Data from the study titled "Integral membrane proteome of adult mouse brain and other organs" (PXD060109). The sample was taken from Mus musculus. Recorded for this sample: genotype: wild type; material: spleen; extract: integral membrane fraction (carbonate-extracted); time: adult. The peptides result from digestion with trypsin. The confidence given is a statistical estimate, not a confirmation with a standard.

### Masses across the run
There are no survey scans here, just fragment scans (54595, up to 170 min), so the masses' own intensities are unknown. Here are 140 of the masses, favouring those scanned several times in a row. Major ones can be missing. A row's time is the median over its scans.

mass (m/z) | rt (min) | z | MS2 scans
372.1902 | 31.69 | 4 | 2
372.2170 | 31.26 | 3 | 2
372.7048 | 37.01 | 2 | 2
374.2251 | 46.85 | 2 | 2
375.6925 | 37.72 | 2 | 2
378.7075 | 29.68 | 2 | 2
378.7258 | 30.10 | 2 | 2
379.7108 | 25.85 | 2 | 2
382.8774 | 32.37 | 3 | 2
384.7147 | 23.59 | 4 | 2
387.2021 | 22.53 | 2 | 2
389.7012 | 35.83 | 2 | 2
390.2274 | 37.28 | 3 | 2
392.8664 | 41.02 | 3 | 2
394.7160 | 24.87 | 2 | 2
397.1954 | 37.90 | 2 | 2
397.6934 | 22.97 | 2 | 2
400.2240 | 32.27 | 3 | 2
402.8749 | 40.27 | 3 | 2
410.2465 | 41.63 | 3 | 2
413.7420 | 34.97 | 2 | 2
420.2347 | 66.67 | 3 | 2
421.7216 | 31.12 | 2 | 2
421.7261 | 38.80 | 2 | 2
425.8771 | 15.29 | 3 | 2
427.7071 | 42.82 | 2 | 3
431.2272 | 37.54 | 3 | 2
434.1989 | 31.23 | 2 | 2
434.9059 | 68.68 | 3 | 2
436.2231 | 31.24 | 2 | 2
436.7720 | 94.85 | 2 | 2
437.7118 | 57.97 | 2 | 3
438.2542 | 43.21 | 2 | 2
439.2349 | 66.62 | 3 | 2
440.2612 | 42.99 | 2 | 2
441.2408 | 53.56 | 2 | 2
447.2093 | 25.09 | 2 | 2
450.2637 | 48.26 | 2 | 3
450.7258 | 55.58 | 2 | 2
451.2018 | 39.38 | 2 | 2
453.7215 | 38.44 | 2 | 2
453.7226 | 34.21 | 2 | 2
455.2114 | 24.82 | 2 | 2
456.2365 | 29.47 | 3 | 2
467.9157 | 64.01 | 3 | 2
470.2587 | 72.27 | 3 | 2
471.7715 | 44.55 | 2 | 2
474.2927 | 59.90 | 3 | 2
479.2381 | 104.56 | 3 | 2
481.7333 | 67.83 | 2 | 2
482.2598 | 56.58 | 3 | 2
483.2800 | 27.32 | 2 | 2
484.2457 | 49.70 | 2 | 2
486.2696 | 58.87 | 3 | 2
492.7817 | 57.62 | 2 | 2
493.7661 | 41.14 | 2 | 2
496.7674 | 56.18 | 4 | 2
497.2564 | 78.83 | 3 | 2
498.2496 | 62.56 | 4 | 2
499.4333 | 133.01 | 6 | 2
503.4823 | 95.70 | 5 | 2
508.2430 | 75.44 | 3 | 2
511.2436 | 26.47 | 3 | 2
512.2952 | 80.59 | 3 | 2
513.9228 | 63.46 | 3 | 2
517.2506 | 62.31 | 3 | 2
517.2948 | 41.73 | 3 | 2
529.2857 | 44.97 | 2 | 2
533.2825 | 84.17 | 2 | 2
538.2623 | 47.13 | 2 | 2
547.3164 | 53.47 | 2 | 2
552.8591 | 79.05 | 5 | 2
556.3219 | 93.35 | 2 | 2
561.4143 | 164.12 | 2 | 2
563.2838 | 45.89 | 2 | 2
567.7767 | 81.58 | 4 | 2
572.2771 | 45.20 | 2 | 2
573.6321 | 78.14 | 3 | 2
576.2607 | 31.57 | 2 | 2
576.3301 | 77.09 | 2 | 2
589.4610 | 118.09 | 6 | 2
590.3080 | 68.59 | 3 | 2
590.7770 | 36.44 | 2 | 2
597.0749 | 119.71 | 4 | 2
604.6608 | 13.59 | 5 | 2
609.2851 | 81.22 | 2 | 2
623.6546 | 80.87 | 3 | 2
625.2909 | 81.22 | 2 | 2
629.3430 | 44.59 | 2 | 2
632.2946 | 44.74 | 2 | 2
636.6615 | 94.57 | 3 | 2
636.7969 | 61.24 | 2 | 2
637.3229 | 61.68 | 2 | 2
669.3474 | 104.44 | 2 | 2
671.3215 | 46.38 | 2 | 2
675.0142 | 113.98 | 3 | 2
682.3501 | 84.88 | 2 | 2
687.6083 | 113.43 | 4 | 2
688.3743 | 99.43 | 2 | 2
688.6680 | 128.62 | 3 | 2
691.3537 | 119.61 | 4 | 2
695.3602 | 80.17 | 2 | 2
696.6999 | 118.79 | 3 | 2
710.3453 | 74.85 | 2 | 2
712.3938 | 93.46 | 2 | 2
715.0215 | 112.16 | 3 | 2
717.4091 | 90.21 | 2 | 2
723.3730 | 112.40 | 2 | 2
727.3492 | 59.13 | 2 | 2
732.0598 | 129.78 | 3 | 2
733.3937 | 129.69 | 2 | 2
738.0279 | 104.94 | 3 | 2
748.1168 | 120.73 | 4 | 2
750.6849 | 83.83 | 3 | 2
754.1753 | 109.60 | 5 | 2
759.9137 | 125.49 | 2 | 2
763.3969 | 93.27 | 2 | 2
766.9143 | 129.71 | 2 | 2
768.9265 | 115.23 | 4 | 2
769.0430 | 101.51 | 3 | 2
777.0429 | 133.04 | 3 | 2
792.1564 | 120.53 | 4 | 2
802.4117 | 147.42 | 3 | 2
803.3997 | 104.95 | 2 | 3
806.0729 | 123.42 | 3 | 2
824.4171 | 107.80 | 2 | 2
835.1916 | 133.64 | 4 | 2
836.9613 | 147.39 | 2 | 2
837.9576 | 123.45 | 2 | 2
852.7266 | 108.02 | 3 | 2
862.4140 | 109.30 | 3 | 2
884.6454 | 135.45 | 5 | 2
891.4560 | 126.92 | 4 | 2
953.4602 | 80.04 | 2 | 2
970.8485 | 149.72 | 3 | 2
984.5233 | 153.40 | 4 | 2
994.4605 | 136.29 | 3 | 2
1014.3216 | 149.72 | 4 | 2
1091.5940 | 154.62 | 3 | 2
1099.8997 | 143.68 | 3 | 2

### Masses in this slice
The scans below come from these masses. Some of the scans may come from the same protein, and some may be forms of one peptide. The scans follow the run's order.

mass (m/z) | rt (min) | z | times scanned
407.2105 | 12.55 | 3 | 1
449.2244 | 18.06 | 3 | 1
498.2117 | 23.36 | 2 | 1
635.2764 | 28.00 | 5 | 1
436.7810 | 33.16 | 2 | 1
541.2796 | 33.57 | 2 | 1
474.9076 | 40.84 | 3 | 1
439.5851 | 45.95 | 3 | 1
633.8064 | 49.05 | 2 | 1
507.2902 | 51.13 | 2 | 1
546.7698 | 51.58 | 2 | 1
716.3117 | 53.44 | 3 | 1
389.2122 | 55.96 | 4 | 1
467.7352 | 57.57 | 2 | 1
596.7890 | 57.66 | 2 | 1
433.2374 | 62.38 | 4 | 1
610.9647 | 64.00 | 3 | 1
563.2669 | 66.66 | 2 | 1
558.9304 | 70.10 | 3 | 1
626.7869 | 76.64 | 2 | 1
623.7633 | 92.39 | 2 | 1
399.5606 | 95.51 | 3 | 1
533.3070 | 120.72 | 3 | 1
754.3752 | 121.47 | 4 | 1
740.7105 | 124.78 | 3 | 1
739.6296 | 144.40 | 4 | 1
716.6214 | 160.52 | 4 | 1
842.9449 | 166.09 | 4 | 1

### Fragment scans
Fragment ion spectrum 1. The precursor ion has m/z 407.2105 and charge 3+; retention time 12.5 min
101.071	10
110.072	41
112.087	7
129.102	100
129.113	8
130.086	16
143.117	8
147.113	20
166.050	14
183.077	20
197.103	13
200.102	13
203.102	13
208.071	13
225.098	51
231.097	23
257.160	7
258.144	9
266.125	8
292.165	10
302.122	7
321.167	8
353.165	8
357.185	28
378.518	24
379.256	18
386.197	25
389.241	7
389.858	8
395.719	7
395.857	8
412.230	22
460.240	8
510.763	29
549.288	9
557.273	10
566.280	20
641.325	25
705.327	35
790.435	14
Best match: AQTELQHHQK
How sure: 99%
Protein: Golgb1 protein (Golgb1, B2RWW2)
Interpreted peaks: 101.071 Imm-Q; 110.072 Imm-H; 129.102 y1-H2O; 130.086 y1-NH3; 147.113 y1; 183.077 b2-NH3; 200.102 b2; 257.160 y2-H2O; 258.144 y2-NH3; 395.719 y6^2; 412.230 y3; 460.240 y7^2; 510.763 y8^2; 549.288 y4; 566.280 y9-NH3^2; 790.435 y6

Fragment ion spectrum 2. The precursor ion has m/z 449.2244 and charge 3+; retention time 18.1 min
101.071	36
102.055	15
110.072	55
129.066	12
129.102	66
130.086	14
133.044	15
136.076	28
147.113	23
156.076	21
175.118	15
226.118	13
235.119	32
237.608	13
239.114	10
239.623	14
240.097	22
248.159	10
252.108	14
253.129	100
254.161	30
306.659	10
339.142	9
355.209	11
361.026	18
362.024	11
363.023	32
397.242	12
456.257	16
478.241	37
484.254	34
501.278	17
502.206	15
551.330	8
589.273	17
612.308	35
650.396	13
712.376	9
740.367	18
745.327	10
Best match: no peptide assigned

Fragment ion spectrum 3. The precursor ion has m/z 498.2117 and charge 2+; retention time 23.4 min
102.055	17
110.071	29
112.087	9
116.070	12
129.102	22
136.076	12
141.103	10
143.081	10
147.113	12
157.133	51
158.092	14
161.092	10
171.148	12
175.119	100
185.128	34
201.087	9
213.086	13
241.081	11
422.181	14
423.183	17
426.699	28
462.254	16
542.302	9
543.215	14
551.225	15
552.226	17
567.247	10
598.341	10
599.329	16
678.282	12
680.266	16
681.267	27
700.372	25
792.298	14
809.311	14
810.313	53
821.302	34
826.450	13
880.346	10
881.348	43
Best match: (fo)-DRENYDR
How sure: 70%
Protein: Probable ATP-dependent RNA helicase DDX5 (Ddx5, Q61656), if the peptide is right
Interpreted peaks: 102.055 Imm-E; 112.087 Imm-R-NH3; 136.076 Imm-Y; 158.092 y1-NH3; 175.119 y1; 426.699 y6^2; 543.215 b4; 567.247 y4; 678.282 y5-H2O; 821.302 b6

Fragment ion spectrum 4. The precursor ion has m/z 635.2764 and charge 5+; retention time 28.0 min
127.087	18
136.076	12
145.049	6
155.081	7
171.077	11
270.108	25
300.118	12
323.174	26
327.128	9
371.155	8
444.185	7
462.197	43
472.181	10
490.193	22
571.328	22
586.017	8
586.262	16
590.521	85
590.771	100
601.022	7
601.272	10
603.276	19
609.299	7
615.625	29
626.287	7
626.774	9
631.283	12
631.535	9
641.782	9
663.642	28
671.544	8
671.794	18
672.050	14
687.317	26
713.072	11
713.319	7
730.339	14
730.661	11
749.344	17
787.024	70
Best match: unidentified

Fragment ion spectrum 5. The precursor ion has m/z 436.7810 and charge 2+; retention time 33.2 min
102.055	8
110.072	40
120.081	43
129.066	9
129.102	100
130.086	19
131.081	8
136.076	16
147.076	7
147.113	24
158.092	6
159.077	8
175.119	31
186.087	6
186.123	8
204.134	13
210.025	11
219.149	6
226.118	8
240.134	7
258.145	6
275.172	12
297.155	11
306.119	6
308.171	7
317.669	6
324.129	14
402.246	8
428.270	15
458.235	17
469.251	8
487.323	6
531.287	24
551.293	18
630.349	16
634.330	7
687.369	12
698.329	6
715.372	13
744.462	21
Best match: KGSILVAGK
How sure: 99%
Protein: Translation initiation factor IF-2, mitochondrial (Mtif2, Q91YJ5)
Interpreted peaks: 129.102 y1-H2O; 130.086 y1-NH3; 147.113 y1; 186.123 b2; 204.134 y2; 258.145 y3-NH3; 275.172 y3; 428.270 precursor-NH3^2; 487.323 y5; 744.462 y8

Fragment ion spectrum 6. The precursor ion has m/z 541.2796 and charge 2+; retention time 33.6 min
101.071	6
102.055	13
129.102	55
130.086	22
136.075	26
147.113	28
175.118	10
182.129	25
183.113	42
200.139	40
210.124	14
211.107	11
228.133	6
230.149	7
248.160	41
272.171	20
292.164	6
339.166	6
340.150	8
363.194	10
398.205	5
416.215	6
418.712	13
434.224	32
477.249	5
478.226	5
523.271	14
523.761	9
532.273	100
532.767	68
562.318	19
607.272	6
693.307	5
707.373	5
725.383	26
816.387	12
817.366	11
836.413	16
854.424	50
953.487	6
Best match: QDIYKESAK
How sure: 99%
Protein: Zinc finger protein 583 (Znf583, Q3V080)
Interpreted peaks: 101.071 a1; 102.055 Imm-E; 129.102 y1-H2O; 130.086 y1-NH3; 136.075 Imm-Y; 147.113 y1; 200.139 y2-H2O; 292.164 internal YK; 339.166 b3-H2O; 340.150 b3-NH3; 363.194 y6^2; 416.215 y4-H2O; 434.224 y4; 477.249 y8^2; 532.273 precursor-H2O^2; 532.767 precursor-NH3^2; 562.318 y5; 707.373 y6-H2O; 725.383 y6; 953.487 y8

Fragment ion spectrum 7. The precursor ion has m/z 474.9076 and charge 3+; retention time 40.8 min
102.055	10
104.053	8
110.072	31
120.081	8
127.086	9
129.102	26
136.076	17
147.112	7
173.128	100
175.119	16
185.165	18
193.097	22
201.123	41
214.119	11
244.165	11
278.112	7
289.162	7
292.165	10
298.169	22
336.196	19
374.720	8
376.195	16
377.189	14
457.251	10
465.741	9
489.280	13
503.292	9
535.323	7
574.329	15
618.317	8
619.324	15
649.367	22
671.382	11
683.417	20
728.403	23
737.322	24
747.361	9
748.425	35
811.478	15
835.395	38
Best match: not identified

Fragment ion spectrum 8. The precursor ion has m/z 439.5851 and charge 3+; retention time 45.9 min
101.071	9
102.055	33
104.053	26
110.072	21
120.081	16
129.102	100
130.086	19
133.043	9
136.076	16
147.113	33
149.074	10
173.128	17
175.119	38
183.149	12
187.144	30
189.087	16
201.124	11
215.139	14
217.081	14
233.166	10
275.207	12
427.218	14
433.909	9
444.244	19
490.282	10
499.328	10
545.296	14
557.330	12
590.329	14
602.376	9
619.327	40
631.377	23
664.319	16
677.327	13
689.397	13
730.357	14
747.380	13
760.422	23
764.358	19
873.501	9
Best match: KVSEIEDQLKK
How sure: 99%
Protein: Golgb1 protein (Golgb1, B2RWW2)
Interpreted peaks: 101.071 Imm-Q; 102.055 Imm-E; 129.102 y1-H2O; 130.086 y1-NH3; 147.113 y1; 275.207 y2; 427.218 b4-NH3; 433.909 precursor-NH3^3; 444.244 b4; 499.328 y4-NH3; 545.296 y9^2; 557.330 b5; 631.377 y5; 760.422 y6; 873.501 y7

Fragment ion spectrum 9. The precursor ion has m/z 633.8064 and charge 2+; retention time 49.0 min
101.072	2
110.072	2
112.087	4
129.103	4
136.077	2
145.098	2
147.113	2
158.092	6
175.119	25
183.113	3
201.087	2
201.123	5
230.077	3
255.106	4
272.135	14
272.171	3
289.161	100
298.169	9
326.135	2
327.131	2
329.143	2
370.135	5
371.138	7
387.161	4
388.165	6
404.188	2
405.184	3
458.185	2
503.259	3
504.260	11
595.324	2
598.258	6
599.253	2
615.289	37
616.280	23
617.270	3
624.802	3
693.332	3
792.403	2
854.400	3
Best match: (fo)-TAQEVDTYRR
How sure: 40%
Protein: Probable ATP-dependent RNA helicase DDX5 (Ddx5, Q61656), if the peptide is right
Interpreted peaks: 112.087 Imm-R-NH3; 136.077 Imm-Y; 158.092 y1-NH3; 175.119 y1; 201.087 b2; 329.143 b3; 458.185 b4; 595.324 y4; 624.802 precursor-H2O^2; 693.332 y5-NH3; 792.403 y6-NH3

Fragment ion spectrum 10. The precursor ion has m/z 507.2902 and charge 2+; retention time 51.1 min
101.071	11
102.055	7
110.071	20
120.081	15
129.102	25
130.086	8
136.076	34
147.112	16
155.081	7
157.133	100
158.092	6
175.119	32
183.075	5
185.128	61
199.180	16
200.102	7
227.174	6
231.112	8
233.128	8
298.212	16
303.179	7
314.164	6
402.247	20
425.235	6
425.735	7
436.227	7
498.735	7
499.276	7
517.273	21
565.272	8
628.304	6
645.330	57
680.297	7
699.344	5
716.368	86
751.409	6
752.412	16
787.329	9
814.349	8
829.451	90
Best match: AILAQDVQR
How sure: 99%
Protein: Adhesion G protein-coupled receptor F5 (Adgrf5, G5E8Q8)
Interpreted peaks: 101.071 Imm-Q; 157.133 a2; 158.092 y1-NH3; 175.119 y1; 185.128 b2; 199.180 internal IL-CO; 200.102 internal AQ; 227.174 internal IL; 298.212 b3; 303.179 y2; 314.164 y5-H2O^2; 402.247 y3; 517.273 y4; 628.304 y5-NH3; 645.330 y5; 699.344 y6-NH3; 716.368 y6; 829.451 y7

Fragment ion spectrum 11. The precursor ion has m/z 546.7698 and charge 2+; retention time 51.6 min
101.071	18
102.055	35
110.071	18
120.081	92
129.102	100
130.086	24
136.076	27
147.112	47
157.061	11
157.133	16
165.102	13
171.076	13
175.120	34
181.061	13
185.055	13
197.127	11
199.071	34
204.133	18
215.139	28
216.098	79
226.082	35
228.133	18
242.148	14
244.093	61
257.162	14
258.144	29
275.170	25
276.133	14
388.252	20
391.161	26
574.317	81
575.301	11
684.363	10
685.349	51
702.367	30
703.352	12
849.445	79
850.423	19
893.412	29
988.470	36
Best match: NEFQGELQK
How sure: 99%
Protein: Golgi membrane protein 1 (Golm1, Q91XA2)
Interpreted peaks: 101.071 Imm-Q; 102.055 Imm-E; 120.081 Imm-F; 129.102 y1-H2O; 130.086 y1-NH3; 147.112 y1; 216.098 a2; 226.082 b2-H2O; 242.148 internal LQ; 244.093 b2; 257.162 y2-H2O; 258.144 y2-NH3; 275.170 y2; 276.133 internal FQ; 388.252 y3; 391.161 b3; 574.317 y5; 684.363 y6-H2O; 685.349 y6-NH3; 702.367 y6; 849.445 y7

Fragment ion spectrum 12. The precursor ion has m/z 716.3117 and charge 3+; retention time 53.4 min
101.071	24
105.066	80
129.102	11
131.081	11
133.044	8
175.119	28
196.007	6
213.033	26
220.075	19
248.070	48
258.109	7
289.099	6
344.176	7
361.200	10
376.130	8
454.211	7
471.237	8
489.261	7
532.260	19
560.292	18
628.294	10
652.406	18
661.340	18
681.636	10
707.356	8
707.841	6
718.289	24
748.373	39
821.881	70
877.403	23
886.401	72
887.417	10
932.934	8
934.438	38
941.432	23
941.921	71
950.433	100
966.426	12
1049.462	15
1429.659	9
Best match: SC(cam)QEGRPGPEDGESTAQWR
How sure: 99%
Protein: Presenilin-2 (Psen2, Q61144)
Interpreted peaks: 101.071 Imm-Q; 133.044 Imm-C(cam); 175.119 y1; 220.075 a2; 248.070 b2; 258.109 internal QE; 289.099 internal C(cam)Q; 344.176 y2-NH3; 361.200 y2; 376.130 b3; 489.261 y3; 560.292 y4; 661.340 y5; 718.289 b6; 748.373 y6; 821.881 y15^2; 886.401 y16^2; 934.438 y8; 941.432 y17-H2O^2; 941.921 y17-NH3^2; 950.433 y17^2; 1049.462 y9

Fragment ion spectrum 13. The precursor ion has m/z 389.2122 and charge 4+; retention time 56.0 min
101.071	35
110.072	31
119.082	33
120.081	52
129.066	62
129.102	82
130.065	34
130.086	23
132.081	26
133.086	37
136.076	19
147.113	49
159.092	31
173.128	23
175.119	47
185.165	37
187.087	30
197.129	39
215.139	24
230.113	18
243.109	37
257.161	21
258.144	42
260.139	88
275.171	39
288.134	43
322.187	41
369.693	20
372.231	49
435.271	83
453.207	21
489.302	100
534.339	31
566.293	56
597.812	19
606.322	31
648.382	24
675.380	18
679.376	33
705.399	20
Best match: TQLNDSLKEIHQK
How sure: 90%
Protein: Golgb1 protein (Golgb1, B2RWW2)
Interpreted peaks: 101.071 Imm-Q; 110.072 Imm-H; 129.102 y1-H2O; 130.086 y1-NH3; 147.113 y1; 230.113 b2; 257.161 y2-H2O; 258.144 y2-NH3; 275.171 y2; 597.812 y10-NH3^2; 606.322 y10^2
Likely interfering peptide: AGNVIFR, charge 2, m/z 388.72; its peaks: 129.066 b2; 175.119 y1; 243.109 b3; 322.187 y2; 435.271 y3; 534.339 y4; 648.382 y5; 705.399 y6

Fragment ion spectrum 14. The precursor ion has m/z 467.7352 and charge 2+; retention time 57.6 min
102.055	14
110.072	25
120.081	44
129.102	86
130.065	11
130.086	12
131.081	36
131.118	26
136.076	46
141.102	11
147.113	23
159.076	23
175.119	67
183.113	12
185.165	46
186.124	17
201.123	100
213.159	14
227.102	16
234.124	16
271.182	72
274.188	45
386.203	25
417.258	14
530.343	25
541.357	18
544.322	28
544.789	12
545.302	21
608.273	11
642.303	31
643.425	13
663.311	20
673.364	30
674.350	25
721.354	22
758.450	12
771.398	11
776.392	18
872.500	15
Best match: SALNSWEK
How sure: 85%
Other contenders: YPEVGDVR (prob. 10%)
Protein: Adhesion G protein-coupled receptor F5 (Adgrf5, G5E8Q8)
Interpreted peaks under the best match: 102.055 Imm-E; 129.102 y1-H2O; 130.086 y1-NH3; 131.081 a2; 147.113 y1; 159.076 b2; 386.203 b4; 663.311 y5; 776.392 y6

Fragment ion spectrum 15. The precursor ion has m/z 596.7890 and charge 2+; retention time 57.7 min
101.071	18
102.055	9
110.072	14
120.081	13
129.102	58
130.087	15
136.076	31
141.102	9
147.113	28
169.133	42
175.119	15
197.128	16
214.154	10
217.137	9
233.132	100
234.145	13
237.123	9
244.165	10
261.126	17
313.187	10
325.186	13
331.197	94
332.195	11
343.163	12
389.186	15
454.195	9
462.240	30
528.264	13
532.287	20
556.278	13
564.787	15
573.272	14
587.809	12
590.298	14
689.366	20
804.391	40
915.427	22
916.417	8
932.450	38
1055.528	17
Best match: M(ox)LQDVQMPSK
How sure: 99%
Protein: Dipeptidyl peptidase 4 (Dpp4, P28843)
Interpreted peaks: 101.071 Imm-Q; 129.102 y1-H2O; 130.087 y1-NH3; 147.113 y1; 197.128 b2-CH4SO; 233.132 a2; 234.145 y2; 261.126 b2; 313.187 y3-H2O; 325.186 b3-CH4SO; 331.197 y3; 343.163 internal QDV; 389.186 b3; 462.240 y4; 564.787 precursor-CH4SO^2; 573.272 y5-NH3; 590.298 y5; 689.366 y6; 804.391 y7; 915.427 y8-NH3; 932.450 y8

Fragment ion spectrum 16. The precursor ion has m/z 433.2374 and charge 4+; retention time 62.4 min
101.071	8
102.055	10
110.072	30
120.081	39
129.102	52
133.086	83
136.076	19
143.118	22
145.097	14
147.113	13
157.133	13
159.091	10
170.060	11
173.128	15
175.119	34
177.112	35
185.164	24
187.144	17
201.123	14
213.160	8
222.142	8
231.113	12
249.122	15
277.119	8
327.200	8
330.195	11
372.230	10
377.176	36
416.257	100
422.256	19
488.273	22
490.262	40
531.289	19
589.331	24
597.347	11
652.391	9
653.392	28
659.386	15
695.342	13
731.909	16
Best match: LKEENC(cam)IALKDQLR
How sure: 90%
Protein: Golgb1 protein (Golgb1, B2RWW2)
Interpreted peaks: 101.071 Imm-Q; 102.055 Imm-E; 175.119 y1; 177.112 b3-H2O^2; 330.195 y5^2; 416.257 y3; 422.256 y7^2; 531.289 y4; 659.386 y5

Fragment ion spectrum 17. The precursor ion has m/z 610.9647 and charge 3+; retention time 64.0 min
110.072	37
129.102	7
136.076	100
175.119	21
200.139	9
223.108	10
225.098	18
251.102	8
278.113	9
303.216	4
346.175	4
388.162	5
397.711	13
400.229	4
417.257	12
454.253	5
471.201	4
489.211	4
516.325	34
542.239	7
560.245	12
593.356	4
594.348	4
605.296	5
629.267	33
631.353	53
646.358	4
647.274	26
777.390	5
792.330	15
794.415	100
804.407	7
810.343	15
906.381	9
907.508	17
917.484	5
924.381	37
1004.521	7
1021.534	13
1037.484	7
Best match: HSYTASYNIYDVNKR
How sure: 99%
Protein: Dipeptidyl peptidase 4 (Dpp4, P28843)
Interpreted peaks: 110.072 Imm-H; 136.076 Imm-Y; 175.119 y1; 223.108 internal SY-CO; 225.098 b2; 251.102 internal SY; 278.113 internal YN; 303.216 y2; 388.162 b3; 397.711 y6^2; 400.229 y3-NH3; 417.257 y3; 454.253 y7^2; 471.201 b4-H2O; 489.211 b4; 516.325 y4; 542.239 b5-H2O; 560.245 b5; 629.267 b6-H2O; 631.353 y5; 647.274 b6; 777.390 y6-NH3; 792.330 b7-H2O; 794.415 y6; 810.343 b7; 906.381 b8-H2O; 907.508 y7; 924.381 b8; 1004.521 y8-NH3; 1021.534 y8

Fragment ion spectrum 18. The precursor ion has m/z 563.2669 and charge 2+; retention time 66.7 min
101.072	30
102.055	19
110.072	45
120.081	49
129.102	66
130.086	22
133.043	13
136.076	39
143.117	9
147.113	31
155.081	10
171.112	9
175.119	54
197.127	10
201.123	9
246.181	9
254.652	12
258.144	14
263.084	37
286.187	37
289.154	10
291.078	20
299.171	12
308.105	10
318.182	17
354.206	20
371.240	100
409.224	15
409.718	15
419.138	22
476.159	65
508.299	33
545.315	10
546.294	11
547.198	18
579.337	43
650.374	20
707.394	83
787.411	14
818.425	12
Best match: C(pyrocam)FQGAAHPVR
How sure: 75%
Protein: 2'-5'-oligoadenylate synthase 1A (Oas1a, P11928) (or a close relative), if the peptide is right
Interpreted peaks: 101.072 Imm-Q; 110.072 Imm-H; 120.081 Imm-F; 175.119 y1; 197.127 internal PV; 263.084 a2; 291.078 b2; 371.240 y3; 409.718 y8-NH3^2; 419.138 b3; 476.159 b4; 508.299 y4; 547.198 b5; 579.337 y5; 650.374 y6; 707.394 y7; 818.425 y8-NH3

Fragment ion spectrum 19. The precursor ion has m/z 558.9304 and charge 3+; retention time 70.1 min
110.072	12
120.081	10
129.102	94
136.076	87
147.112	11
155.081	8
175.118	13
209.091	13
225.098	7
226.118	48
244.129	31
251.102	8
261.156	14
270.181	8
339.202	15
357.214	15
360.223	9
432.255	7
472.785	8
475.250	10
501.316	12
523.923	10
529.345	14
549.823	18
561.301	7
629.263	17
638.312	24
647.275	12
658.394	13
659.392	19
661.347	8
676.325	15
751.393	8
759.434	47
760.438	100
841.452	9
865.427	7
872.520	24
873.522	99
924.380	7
Compared with scan 17, this peptide measures about 156.10 Da lighter. The peaks in common include scan 17's b2, b6 and b8. Shifted by that mass: that scan's y2 to 147.112 (y1 here), y3 to 261.156 (y2 here), y4 to 360.223 (y3 here), y5 to 475.250 (y4 here), y6 to 638.312 (y5 here).
Best match: HSYTASYNIYDVNK
How sure: 99%
Protein: Dipeptidyl peptidase 4 (Dpp4, P28843)
Interpreted peaks: 110.072 Imm-H; 129.102 y1-H2O; 136.076 Imm-Y; 147.112 y1; 225.098 b2; 244.129 y2-NH3; 261.156 y2; 360.223 y3; 475.250 y4; 629.263 b6-H2O; 638.312 y5; 647.275 b6; 751.393 y6; 924.380 b8

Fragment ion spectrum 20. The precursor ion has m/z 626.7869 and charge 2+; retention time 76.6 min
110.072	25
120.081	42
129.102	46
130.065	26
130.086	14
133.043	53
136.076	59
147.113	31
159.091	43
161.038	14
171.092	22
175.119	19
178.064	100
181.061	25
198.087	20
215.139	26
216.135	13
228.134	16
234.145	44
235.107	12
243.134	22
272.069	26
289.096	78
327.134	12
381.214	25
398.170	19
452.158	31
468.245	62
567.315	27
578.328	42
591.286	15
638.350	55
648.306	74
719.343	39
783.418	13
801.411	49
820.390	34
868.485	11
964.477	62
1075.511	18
Best match: C(cam)QYYAVSFSK
How sure: 99%
Protein: Dipeptidyl peptidase 4 (Dpp4, P28843)
Interpreted peaks: 120.081 Imm-F; 129.102 y1-H2O; 130.086 y1-NH3; 133.043 a1; 136.076 Imm-Y; 147.113 y1; 216.135 y2-H2O; 234.145 y2; 235.107 internal YA; 272.069 b2-NH3; 289.096 b2; 327.134 internal YY; 381.214 y3; 398.170 internal YYA; 452.158 b3; 468.245 y4; 567.315 y5; 638.350 y6; 801.411 y7; 964.477 y8; 1075.511 y9-NH3

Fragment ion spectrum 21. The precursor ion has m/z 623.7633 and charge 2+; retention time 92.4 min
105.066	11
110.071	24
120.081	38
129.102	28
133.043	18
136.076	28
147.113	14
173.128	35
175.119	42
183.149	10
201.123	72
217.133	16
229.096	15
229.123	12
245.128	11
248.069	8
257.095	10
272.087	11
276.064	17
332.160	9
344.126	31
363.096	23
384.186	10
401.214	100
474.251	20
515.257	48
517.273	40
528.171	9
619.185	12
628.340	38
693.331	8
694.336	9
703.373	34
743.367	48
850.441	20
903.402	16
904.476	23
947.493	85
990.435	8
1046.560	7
Best match: C(pyrocam)LSC(cam)DLNPER
How sure: 75%
Protein: Dipeptidyl peptidase 4 (Dpp4, P28843), if the peptide is right
Interpreted peaks: 133.043 Imm-C(cam); 175.119 y1; 257.095 b2; 344.126 b3; 363.096 internal SC(cam)D; 384.186 y3-NH3; 401.214 y3; 515.257 y4; 619.185 b5; 628.340 y5; 743.367 y6; 903.402 y7; 990.435 y8

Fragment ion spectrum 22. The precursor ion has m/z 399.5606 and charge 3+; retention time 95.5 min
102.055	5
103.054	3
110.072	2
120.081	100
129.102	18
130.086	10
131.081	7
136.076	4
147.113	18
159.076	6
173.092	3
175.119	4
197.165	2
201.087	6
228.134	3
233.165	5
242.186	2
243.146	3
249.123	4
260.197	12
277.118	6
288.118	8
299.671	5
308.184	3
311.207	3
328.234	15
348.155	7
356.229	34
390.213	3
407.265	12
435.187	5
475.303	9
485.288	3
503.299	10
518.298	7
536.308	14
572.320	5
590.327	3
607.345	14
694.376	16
Best match: KGGIFSAEFLK
How sure: 99%
Protein: BCL2/adenovirus E1B 19 kDa protein-interacting protein 3-like (Bnip3l, Q9Z2F7)
Interpreted peaks: 102.055 Imm-E; 120.081 Imm-F; 129.102 y1-H2O; 130.086 y1-NH3; 131.081 internal SA-CO; 147.113 y1; 159.076 internal SA; 173.092 internal AE-CO; 201.087 internal AE; 228.134 internal GGI; 242.186 y2-H2O; 243.146 b3; 249.123 internal EF-CO; 260.197 y2; 277.118 internal EF; 288.118 internal SAE; 328.234 a4; 348.155 internal AEF; 356.229 b4; 407.265 y3; 435.187 internal FSAE; 475.303 a5; 485.288 b5-H2O; 503.299 b5; 518.298 y4-H2O; 536.308 y4; 572.320 b6-H2O; 590.327 b6; 607.345 y5; 694.376 y6

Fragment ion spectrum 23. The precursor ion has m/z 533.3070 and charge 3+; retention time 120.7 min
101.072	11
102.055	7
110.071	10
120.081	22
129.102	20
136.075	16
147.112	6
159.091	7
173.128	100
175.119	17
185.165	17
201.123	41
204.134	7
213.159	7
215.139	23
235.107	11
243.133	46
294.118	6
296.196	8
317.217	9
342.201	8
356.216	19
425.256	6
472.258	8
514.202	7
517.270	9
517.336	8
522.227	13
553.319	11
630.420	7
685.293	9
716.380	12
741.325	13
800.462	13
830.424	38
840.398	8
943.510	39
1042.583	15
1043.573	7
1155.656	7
Best match: TVLELVINYQHLR
How sure: 99%
Protein: 2'-5'-oligoadenylate synthase 1A (Oas1a, P11928)
Interpreted peaks: 101.072 Imm-Q; 102.055 Imm-E; 110.071 Imm-H; 136.075 Imm-Y; 173.128 a2; 175.119 y1; 185.165 internal VL-CO; 201.123 b2; 213.159 internal VL; 215.139 internal LE-CO; 243.133 internal LE; 296.196 b3-H2O; 342.201 internal VLE; 356.216 internal LEL; 425.256 y3; 472.258 y7^2; 553.319 y4; 716.380 y5; 830.424 y6; 943.510 y7; 1042.583 y8; 1155.656 y9
Likely interfering peptide: DFNHINVELSLLGK, charge 3, m/z 533.62; its peaks: 147.112 y1; 204.134 y2; 317.217 y3; 514.202 b4; 517.336 y5; 630.420 y6; 741.325 b6; 840.398 b7

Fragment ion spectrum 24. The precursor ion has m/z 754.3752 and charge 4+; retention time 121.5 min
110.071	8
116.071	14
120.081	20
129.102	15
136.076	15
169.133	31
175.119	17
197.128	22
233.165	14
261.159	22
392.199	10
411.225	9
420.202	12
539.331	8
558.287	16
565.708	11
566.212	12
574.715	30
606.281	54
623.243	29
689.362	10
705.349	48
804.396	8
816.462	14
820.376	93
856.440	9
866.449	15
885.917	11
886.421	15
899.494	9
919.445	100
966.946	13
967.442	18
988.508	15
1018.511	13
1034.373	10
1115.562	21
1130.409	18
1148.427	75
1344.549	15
Best match: EIKELENLLSQEEEENVALEEENKR
How sure: 60%
Protein: Golgb1 protein (Golgb1, B2RWW2), if the peptide is right
Interpreted peaks: 175.119 y1; 705.349 b12-NH3^2; 804.396 y6; 856.440 b7; 966.946 y16^2; 967.442 y16^2 isotope; 988.508 y8
Likely interfering peptide: NPDFHGYDSDPVVDVWNMR, charge 3, m/z 755.00; its peaks: 420.202 y3; 606.281 y4; 820.376 y6; 919.445 y7; 1018.511 y8; 1115.562 y9; 1148.427 b10; 1344.549 b12

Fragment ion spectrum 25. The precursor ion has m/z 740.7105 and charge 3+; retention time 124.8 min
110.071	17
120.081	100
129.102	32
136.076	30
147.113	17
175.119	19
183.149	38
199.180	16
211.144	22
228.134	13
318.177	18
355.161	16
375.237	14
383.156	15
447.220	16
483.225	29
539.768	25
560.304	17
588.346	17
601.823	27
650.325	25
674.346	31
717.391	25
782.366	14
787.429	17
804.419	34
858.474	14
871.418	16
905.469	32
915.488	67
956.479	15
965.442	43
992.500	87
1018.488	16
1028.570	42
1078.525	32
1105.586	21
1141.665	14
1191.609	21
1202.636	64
Best match: EGDVLSQAAFPLSTSENVLSR
How sure: 99%
Protein: Golgb1 protein (Golgb1, B2RWW2)
Interpreted peaks: 120.081 Imm-F; 175.119 y1; 183.149 internal PL-CO; 211.144 internal PL; 375.237 y3; 383.156 b4-H2O; 588.346 y5; 601.823 y11^2; 717.391 y6; 782.366 b8-H2O; 804.419 y7; 871.418 b9; 905.469 y8; 992.500 y9; 1018.488 b10; 1105.586 y10; 1202.636 y11

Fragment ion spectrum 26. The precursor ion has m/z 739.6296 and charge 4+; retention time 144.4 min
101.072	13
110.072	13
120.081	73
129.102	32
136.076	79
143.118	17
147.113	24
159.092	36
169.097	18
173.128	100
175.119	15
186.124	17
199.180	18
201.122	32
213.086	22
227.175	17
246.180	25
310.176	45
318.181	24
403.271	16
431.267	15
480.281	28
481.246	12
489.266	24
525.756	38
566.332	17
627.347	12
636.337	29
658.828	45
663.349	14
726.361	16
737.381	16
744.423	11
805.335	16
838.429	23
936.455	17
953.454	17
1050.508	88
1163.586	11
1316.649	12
Best match: SIPAWTLDKFIEDYLLPDTTFGADVK
How sure: 90%
Protein: 2'-5'-oligoadenylate synthase 1A (Oas1a, P11928)
Interpreted peaks: 120.081 Imm-F; 129.102 y1-H2O; 136.076 Imm-Y; 147.113 y1; 159.092 Imm-W; 169.097 internal PA; 173.128 a2; 199.180 internal LL-CO; 201.122 b2; 213.086 internal PD; 227.175 internal LL; 246.180 y2; 489.266 y5; 525.756 y10^2; 636.337 y6; 737.381 y7; 838.429 y8; 953.454 y9; 1050.508 y10; 1163.586 y11

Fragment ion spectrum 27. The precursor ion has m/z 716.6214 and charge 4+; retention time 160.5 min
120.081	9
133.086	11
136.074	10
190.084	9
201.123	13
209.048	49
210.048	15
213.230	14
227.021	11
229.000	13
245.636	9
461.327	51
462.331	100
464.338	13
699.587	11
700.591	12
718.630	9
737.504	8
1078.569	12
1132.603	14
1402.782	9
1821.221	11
Best match: none found

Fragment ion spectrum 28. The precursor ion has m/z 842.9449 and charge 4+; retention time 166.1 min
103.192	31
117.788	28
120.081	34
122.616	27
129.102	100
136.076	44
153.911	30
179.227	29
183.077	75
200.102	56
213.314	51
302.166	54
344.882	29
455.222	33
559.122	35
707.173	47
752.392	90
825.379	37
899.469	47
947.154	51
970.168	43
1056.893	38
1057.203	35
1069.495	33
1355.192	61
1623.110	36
Best match: not identified

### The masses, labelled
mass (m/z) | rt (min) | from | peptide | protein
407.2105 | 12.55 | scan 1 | AQTELQHHQK | Golgb1
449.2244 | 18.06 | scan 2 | unlabelled | -
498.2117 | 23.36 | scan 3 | (fo)-DRENYDR (uncertain) | Ddx5, if the peptide is right
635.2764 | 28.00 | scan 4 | unlabelled | -
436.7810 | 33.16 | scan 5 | KGSILVAGK | Mtif2
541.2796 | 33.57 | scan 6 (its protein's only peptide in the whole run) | QDIYKESAK | Znf583 (rests on one peptide)
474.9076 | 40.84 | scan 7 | unlabelled | -
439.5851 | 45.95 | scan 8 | KVSEIEDQLKK | Golgb1
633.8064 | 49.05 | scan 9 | (fo)-TAQEVDTYRR (only a guess) | Ddx5, if the peptide is right
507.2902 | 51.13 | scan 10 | AILAQDVQR | Adgrf5
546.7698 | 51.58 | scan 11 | NEFQGELQK | Golm1
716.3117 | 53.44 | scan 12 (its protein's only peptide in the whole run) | SC(cam)QEGRPGPEDGESTAQWR | Psen2 (rests on one peptide)
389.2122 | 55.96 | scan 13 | TQLNDSLKEIHQK | Golgb1
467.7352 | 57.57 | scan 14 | SALNSWEK | Adgrf5
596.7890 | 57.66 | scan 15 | M(ox)LQDVQMPSK | Dpp4
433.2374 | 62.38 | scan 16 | LKEENC(cam)IALKDQLR | Golgb1
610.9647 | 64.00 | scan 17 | HSYTASYNIYDVNKR | Dpp4
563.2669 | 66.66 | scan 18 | C(pyrocam)FQGAAHPVR (uncertain) | Oas1a (or a close relative), if the peptide is right
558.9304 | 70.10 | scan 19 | HSYTASYNIYDVNK | Dpp4
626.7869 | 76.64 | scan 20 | C(cam)QYYAVSFSK | Dpp4
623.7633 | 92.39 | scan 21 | C(pyrocam)LSC(cam)DLNPER (uncertain) | Dpp4, if the peptide is right
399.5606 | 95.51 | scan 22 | KGGIFSAEFLK | Bnip3l
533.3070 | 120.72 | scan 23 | TVLELVINYQHLR | Oas1a
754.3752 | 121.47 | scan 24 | EIKELENLLSQEEEENVALEEENKR (uncertain) | Golgb1, if the peptide is right
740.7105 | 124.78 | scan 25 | EGDVLSQAAFPLSTSENVLSR | Golgb1
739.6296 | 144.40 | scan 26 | SIPAWTLDKFIEDYLLPDTTFGADVK | Oas1a
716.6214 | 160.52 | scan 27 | unlabelled | -
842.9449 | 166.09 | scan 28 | unlabelled | -

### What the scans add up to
- Scans 1, 8, 13, 16 and 25: 5 peptides of Golgb1 protein (Golgb1, B2RWW2). These scans cover residues 2216-2229, 2256-2265, 2653-2663, 2761-2781 and 3011-3023 of its 3238 residues. Scan 24 may belong here too.
- Scans 10 and 14: 2 peptides of Adhesion G protein-coupled receptor F5 (Adgrf5, G5E8Q8). These scans cover residues 805-812 and 906-914 of its 1348 residues.
- Scans 15, 17, 19 and 20: 4 peptides of Dipeptidyl peptidase 4 (Dpp4, P28843). These scans cover residues 120-134, 448-457 and 497-506 of its 760 residues. Scan 21 may belong here too.
- Scans 23 and 26: 2 peptides of 2'-5'-oligoadenylate synthase 1A (Oas1a, P11928). These scans cover residues 7-32 and 259-271 of its 367 residues. Scan 18 may belong here too.